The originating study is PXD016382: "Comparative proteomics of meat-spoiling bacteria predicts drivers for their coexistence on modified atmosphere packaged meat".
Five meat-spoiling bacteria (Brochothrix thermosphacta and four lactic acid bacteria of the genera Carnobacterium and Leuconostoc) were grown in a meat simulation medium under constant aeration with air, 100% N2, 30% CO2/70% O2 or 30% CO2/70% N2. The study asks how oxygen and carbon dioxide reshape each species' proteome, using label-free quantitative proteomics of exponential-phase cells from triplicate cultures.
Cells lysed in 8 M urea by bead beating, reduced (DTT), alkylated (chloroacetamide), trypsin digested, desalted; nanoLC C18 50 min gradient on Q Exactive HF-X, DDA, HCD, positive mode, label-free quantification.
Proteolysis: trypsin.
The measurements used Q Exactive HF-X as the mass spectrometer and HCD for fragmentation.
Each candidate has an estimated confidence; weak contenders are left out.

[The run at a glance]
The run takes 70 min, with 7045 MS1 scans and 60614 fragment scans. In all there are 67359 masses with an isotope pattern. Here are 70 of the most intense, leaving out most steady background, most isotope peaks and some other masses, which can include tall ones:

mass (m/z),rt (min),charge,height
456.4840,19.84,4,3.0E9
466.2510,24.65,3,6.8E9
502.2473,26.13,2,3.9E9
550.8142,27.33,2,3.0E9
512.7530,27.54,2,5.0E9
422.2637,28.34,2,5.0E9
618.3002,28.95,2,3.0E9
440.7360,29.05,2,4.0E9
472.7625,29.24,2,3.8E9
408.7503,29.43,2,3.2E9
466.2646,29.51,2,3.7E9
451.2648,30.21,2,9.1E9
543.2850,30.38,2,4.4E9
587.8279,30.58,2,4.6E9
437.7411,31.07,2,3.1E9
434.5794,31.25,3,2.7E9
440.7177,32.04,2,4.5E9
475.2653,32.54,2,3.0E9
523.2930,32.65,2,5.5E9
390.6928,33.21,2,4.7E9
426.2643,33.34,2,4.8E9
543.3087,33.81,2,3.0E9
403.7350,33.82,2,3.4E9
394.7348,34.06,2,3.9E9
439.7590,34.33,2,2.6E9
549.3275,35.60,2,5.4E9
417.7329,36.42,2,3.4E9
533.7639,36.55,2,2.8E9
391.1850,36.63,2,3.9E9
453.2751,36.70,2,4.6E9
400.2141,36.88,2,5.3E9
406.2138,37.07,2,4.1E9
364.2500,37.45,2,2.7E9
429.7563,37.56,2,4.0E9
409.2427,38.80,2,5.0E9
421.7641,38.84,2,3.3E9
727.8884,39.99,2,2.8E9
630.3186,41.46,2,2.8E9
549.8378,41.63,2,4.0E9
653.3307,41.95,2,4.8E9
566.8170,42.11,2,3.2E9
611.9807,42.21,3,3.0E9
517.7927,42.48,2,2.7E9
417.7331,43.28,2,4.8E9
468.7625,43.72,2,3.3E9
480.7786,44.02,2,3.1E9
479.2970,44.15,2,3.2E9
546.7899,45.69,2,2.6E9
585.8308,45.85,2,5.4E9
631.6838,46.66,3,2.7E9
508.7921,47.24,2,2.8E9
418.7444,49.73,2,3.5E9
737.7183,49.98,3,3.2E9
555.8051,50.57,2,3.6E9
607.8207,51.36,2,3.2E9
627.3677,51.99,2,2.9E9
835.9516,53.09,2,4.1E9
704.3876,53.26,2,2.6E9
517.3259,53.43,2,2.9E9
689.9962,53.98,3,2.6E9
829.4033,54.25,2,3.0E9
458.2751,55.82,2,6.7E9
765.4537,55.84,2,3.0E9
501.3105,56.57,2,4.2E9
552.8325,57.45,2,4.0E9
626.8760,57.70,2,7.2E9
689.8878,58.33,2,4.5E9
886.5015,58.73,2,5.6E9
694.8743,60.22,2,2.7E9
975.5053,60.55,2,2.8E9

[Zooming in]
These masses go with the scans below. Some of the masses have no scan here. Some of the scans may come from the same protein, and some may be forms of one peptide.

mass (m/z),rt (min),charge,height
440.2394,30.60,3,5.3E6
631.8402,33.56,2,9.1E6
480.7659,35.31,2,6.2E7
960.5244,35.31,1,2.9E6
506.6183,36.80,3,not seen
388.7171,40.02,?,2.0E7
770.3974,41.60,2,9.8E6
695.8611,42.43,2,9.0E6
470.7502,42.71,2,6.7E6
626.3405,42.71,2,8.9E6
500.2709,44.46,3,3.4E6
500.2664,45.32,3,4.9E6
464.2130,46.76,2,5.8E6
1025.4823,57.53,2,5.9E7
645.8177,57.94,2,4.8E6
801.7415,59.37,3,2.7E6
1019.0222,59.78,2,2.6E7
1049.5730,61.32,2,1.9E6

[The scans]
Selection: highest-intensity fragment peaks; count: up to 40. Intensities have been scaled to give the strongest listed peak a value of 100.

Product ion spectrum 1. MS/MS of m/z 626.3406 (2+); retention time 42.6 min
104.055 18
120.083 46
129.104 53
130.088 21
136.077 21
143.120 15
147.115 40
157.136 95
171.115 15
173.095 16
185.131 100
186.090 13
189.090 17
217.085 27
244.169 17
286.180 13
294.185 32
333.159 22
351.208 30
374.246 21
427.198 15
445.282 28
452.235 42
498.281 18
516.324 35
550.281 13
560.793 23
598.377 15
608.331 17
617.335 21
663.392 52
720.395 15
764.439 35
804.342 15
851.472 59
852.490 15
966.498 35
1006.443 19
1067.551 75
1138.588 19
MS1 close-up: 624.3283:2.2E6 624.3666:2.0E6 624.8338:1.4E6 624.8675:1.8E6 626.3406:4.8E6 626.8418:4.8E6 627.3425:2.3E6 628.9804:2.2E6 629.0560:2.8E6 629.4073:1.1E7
Fragment matches: immonium F (120.083), y1-H2O (129.104), y1-NH3 (130.088), y1 (147.115), a2 (157.136), internal-AT (173.095), b2 (185.131), internal-AN (186.090), internal-ST (189.090), internal-TD (217.085), b3 (286.180), y3 (374.246), y4 (445.282), y5 (516.324), y11-H2O^2 (560.793), p-H2O^2 (617.335), y6 (663.392), y7 (764.439), y8 (851.472), y9 (966.498), y10 (1067.551), y11 (1138.588)
Call: LATDSTFAANIK (almost certain)
From: Na+/H+ antiporter (C122C_1991, A0ABP2B065)

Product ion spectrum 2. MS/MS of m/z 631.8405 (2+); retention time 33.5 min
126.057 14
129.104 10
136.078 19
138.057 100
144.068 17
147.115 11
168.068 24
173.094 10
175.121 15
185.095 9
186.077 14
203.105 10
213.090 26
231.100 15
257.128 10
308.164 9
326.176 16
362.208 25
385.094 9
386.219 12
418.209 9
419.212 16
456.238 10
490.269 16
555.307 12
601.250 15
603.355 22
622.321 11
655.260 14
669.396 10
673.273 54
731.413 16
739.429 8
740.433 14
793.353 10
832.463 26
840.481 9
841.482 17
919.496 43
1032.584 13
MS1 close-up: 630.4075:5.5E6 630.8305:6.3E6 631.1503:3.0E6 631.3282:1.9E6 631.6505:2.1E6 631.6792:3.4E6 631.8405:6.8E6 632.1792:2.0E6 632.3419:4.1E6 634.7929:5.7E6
Fragment matches: y1-H2O (129.104), y1 (147.115), a2 (203.105), b2-H2O (213.090), b2 (231.100), b3-H2O (326.176), y3 (362.208), y4 (490.269), y5 (603.355), y6 (731.413), y7 (832.463), y8 (919.496), y9 (1032.584)
Call: ETLSTQLQSQK (almost certain)
From: Na+/H+ antiporter (C122C_1991, A0ABP2B065)

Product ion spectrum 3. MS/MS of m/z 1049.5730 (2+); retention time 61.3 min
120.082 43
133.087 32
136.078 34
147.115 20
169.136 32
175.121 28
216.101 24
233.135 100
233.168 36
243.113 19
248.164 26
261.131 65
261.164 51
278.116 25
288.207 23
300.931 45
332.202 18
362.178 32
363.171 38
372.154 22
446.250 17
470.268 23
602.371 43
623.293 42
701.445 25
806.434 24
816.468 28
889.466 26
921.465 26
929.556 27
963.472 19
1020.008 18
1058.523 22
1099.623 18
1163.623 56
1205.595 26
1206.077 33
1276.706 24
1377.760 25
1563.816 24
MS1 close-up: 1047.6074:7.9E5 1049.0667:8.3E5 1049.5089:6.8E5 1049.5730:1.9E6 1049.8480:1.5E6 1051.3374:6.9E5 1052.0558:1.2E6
Fragment matches: immonium F (120.082), y1 (175.121), a2 (233.168), b2 (261.164), y2 (288.207), b3 (332.202), y5 (602.371), y6 (701.445), y7 (816.468), y8 (929.556), y10-CH4SO (1099.623), y10 (1163.623), y11 (1276.706), y12 (1377.760), y14 (1563.816)
Call: FLATTGETLSM(ox)LDVSNILR at M+1 (highly likely)
From: Nucleoside-diphosphate-sugar epimerase (C122C_1118, A0ABM9UZK0)

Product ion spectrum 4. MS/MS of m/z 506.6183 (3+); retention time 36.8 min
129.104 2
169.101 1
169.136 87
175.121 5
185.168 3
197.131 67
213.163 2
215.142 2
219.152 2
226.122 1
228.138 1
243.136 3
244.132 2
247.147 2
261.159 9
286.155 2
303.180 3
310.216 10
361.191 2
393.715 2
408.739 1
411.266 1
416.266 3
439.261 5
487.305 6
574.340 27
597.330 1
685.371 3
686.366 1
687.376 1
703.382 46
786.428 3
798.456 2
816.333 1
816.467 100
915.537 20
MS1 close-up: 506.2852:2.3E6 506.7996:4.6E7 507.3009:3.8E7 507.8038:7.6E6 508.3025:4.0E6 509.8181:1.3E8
Fragment matches: -
Call: no confident match

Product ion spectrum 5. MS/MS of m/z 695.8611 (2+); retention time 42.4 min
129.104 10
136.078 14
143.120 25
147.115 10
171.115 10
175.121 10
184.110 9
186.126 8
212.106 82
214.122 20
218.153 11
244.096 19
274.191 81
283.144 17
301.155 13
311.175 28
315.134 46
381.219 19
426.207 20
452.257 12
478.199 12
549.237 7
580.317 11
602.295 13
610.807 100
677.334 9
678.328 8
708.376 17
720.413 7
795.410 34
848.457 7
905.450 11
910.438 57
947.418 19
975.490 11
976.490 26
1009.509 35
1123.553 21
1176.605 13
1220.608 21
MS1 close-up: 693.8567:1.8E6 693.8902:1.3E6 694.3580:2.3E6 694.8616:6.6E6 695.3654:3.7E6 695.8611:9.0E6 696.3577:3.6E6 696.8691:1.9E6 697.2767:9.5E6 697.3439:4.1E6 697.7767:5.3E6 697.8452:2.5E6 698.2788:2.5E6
Fragment matches: immonium Y (136.078), a2 (143.120), b2 (171.115), y1 (175.121), internal-PN-CO (184.110), internal-NV-CO (186.126), internal-PN (212.106), internal-NV (214.122), y2 (274.191), internal-VPN (311.175), internal-PNVD (426.207), y11-NH3^2 (602.295), y11^2 (610.807), y6 (708.376), y7 (795.410), y8 (910.438), y9 (1009.509), y10 (1123.553), y11 (1220.608)
Call: AVPNVDSGYVDVR (almost certain)
From: Nucleoside-diphosphate-sugar epimerase (C122C_1118, A0ABM9UZK0)

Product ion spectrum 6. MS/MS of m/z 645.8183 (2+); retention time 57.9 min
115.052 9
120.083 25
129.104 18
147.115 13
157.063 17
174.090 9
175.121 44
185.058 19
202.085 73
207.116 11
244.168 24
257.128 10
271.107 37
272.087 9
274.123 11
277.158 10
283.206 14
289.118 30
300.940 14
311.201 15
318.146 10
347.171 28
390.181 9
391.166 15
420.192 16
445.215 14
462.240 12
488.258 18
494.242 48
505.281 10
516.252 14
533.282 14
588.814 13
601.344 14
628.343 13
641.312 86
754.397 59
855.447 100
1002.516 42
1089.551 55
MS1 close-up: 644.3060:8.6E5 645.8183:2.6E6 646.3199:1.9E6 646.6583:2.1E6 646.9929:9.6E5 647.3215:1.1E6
Fragment matches: immonium F (120.083), a2 (174.090), y1 (175.121), b2-NH3 (185.058), b2 (202.085), b3-H2O (271.107), b3 (289.118), y3 (347.171), y4 (494.242), y5 (641.312), y6 (754.397), y7 (855.447), y8 (1002.516), y9 (1089.551)
Call: SNSFTLFFGDR (almost certain)
From: Na+/H+ antiporter (C122C_1991, A0ABP2B065)

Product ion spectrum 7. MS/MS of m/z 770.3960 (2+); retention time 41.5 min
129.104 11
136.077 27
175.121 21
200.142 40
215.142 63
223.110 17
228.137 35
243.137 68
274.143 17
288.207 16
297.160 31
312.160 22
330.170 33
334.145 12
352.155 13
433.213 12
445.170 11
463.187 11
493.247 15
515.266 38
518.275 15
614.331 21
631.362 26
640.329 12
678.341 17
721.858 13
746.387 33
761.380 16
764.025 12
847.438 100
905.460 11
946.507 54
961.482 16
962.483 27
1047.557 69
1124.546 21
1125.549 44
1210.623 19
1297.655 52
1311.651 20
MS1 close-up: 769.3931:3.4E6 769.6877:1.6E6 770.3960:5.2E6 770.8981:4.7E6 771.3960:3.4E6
Fragment matches: immonium Y (136.077), y1 (175.121), internal-LN-CO (200.142), a2 (215.142), internal-LN (228.137), b2 (243.137), b3-H2O (312.160), b3 (330.170), internal-SYT-H2O (334.145), internal-SYT (352.155), y4 (518.275), y5-NH3 (614.331), y5 (631.362), y11-H2O^2 (640.329), y6 (746.387), y7 (847.438), y8 (946.507), y9 (1047.557), y10 (1210.623), y11 (1297.655)
Call: IESYTVTDLNQTR (almost certain)
From: Na+/H+ antiporter (C122C_1991, A0ABP2B065)

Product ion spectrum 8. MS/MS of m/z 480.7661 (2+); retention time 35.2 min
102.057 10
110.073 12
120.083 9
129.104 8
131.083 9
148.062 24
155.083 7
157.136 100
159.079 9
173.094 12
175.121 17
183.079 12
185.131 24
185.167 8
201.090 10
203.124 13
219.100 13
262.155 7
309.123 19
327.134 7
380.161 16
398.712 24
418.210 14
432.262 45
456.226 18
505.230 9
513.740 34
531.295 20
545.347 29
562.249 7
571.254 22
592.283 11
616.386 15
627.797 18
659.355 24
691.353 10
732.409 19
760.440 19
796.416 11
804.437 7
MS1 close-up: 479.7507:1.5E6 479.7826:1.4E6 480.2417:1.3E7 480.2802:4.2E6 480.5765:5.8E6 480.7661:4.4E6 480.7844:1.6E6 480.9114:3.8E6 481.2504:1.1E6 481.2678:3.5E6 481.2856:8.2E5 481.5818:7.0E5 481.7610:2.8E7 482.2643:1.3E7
Fragment matches: a1 (102.057), a2 (173.094), y1 (175.121), b2-H2O (183.079), b2 (201.090), y2 (262.155), b4-H2O (327.134), y4 (432.262), y5 (545.347), y6 (616.386), y8 (760.440)
Call: EAGSALGLSR (almost certain)
From: Phosphate transport system permease protein PstA (pstA, A0A9Q3SZ61)

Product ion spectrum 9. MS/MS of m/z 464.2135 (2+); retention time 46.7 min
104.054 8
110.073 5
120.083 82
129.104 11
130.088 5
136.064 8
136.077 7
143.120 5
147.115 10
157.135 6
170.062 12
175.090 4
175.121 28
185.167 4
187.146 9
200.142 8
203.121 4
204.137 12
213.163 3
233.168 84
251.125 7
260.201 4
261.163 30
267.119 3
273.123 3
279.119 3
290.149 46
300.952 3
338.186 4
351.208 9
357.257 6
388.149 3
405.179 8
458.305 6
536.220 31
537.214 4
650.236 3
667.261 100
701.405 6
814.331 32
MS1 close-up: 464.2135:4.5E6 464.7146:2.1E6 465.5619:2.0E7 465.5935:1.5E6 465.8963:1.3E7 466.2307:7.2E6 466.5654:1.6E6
Fragment matches: immonium M (104.054), immonium F (120.083), y1 (175.121), a2 (233.168), internal-FM-CO (251.125), b2 (261.163), y2-NH3 (273.123), internal-FM (279.119), y2 (290.149), y3-NH3 (388.149), y3 (405.179), y4 (536.220), y5-NH3 (650.236), y5 (667.261), y6 (814.331)
Call: LFMMDDR (almost certain)
From: Na+/H+ antiporter (C122C_1991, A0ABP2B065)

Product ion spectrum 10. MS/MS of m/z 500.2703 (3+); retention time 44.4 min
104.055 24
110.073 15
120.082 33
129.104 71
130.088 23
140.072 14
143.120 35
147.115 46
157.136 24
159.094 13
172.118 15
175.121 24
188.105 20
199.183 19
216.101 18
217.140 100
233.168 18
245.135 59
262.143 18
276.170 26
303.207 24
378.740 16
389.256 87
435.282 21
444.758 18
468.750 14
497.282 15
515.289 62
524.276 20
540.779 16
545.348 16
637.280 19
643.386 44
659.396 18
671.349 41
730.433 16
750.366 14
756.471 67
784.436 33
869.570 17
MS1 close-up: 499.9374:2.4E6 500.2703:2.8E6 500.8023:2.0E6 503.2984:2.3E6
Fragment matches: immonium H (110.073), immonium W (159.094), y1 (175.121), y2 (276.170), y3 (389.256), y5 (545.348), b5-H2O (637.280), y6 (659.396), y7 (730.433), b6-H2O (750.366)
Call: ETTWHIANGVITR at M+1 (almost certain)
From: Na+/H+ antiporter (C122C_1991, A0ABP2B065)

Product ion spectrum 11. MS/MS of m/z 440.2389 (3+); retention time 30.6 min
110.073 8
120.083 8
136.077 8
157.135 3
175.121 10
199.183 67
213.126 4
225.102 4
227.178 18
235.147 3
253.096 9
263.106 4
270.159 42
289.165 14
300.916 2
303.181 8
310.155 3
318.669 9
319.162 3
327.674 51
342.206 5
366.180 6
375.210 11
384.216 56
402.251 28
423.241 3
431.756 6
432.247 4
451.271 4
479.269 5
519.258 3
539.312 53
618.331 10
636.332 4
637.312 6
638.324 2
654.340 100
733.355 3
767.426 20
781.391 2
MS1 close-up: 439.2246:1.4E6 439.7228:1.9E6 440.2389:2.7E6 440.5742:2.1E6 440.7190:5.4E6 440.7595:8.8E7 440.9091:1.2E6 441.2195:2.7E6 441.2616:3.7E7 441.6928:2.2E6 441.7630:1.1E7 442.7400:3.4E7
Fragment matches: immonium H (110.073), y1 (175.121), a2 (199.183), internal-DH-CO (225.102), b2 (227.178), internal-DH (253.096), y4^2 (270.159), y5-H2O^2 (318.669), y5-NH3^2 (319.162), y5^2 (327.674), b3 (342.206), internal-LDH (366.180), y3 (402.251), a4 (451.271), b4 (479.269), y4 (539.312), y5-H2O (636.332), y5-NH3 (637.312), y5 (654.340)
Call: ILDHVSDHNIR (highly likely)
From: Na+/H+ antiporter (C122C_1991, A0ABP2B065)

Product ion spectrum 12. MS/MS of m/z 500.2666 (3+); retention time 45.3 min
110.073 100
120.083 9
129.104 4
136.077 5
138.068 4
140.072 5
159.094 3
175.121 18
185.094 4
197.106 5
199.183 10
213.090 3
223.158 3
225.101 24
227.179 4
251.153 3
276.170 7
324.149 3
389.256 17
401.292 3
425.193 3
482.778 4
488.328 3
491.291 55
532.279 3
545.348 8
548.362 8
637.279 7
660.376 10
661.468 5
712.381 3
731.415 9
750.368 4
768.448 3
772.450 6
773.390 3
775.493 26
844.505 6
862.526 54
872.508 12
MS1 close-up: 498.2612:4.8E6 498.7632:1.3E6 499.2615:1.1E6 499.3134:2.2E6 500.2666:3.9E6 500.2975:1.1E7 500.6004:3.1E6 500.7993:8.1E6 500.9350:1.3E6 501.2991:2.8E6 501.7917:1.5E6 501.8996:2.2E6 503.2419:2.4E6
Fragment matches: immonium H (110.073), immonium W (159.094), y1 (175.121), b2-H2O (213.090), internal-HI-CO (223.158), internal-HI (251.153), y2 (276.170), internal-WH (324.149), y3 (389.256), y4 (488.328), y5 (545.348), b5-H2O (637.279), y6 (660.376), y7 (731.415), b6-H2O (750.368), y8 (844.505)
Call: ETTWHIAN(deam)GVITR (almost certain)
From: Na+/H+ antiporter (C122C_1991, A0ABP2B065)

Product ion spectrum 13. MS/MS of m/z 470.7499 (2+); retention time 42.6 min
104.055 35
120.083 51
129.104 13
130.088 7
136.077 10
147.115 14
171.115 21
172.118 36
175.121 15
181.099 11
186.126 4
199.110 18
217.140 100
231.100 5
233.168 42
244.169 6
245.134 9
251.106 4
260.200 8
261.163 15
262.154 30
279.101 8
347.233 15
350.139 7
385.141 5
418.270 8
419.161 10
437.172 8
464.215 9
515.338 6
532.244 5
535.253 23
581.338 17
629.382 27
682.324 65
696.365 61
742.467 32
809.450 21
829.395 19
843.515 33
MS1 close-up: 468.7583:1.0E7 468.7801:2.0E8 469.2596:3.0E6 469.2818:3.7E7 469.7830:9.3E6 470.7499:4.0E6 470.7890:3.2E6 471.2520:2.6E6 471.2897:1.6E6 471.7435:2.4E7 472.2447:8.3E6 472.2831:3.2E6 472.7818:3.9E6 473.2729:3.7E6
Fragment matches: immonium M (104.055), y1-H2O (129.104), y1-NH3 (130.088), immonium Y (136.077), y1 (147.115), a2 (217.140), b2 (245.134), y2 (260.200), y3 (347.233), internal-DYA (350.139), y4 (418.270), internal-DYAS (437.172), y5 (581.338), y6 (696.365), y7 (809.450)
Call: MIDYASLK (almost certain)
From: Na+/H+ antiporter (C122C_1991, A0ABP2B065)
Probable second peptide in the scan: PTINQLVR, charge 2, m/z 470.79; its peaks: y1 (175.121), b2 (199.110), y4 (515.338), y5 (629.382), y6 (742.467), y7 (843.515)

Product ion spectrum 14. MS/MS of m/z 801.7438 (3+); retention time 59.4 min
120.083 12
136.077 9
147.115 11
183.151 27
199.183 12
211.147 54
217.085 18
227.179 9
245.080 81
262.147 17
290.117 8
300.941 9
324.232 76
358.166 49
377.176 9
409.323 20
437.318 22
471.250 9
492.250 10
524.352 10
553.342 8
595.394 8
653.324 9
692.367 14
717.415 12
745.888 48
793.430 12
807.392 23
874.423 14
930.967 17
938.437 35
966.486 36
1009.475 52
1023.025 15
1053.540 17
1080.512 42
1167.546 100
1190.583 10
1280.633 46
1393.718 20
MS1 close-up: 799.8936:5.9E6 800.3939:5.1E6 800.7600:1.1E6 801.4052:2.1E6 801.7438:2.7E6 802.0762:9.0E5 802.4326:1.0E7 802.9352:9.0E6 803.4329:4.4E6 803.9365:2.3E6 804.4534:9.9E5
Fragment matches: immonium Y (136.077), y1 (147.115), a2 (217.085), b2 (245.080), y2 (262.147), b3 (358.166), y3 (377.176), b4 (471.250), y5 (653.324), y15^2 (874.423), y16^2 (930.967), y17^2 (966.486), y18^2 (1023.025), y10 (1190.583)
Call: DELIALNNDLTHATDIYLDDK at M+1 (highly likely)
From: Na+/H+ antiporter (C122C_1991, A0ABP2B065)

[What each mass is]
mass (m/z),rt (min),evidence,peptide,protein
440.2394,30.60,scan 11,ILDHVSDHNIR,Na+/H+ antiporter (A0ABP2B065)
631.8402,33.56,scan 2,ETLSTQLQSQK,Na+/H+ antiporter (A0ABP2B065)
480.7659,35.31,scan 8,EAGSALGLSR,pstA
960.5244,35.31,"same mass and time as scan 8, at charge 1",EAGSALGLSR,pstA
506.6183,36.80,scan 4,not assigned,-
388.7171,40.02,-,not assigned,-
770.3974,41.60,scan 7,IESYTVTDLNQTR,Na+/H+ antiporter (A0ABP2B065)
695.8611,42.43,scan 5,AVPNVDSGYVDVR,Nucleoside-diphosphate-sugar epimerase (A0ABM9UZK0)
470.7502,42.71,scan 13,MIDYASLK,Na+/H+ antiporter (A0ABP2B065)
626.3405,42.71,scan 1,LATDSTFAANIK,Na+/H+ antiporter (A0ABP2B065)
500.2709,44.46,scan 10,ETTWHIANGVITR at M+1,Na+/H+ antiporter (A0ABP2B065)
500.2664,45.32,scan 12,ETTWHIAN(deam)GVITR,Na+/H+ antiporter (A0ABP2B065)
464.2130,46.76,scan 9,LFMMDDR,Na+/H+ antiporter (A0ABP2B065)
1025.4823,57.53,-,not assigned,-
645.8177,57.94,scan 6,SNSFTLFFGDR,Na+/H+ antiporter (A0ABP2B065)
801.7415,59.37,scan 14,DELIALNNDLTHATDIYLDDK at M+1,Na+/H+ antiporter (A0ABP2B065)
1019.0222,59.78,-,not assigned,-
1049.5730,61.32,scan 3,FLATTGETLSM(ox)LDVSNILR at M+1,Nucleoside-diphosphate-sugar epimerase (A0ABM9UZK0)

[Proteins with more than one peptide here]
- Scans 1, 2, 6, 7, 9, 10, 11, 12, 13 and 14: 9 peptides of Na+/H+ antiporter (C122C_1991, A0ABP2B065). These scans cover residues 343-353, 424-436, 439-468, 471-477, 548-560, 571-582 and 589-609 of its 710 residues.
- Scans 3 and 5: 2 peptides of Nucleoside-diphosphate-sugar epimerase (C122C_1118, A0ABM9UZK0). These scans cover residues 216-228 and 248-266 of its 272 residues.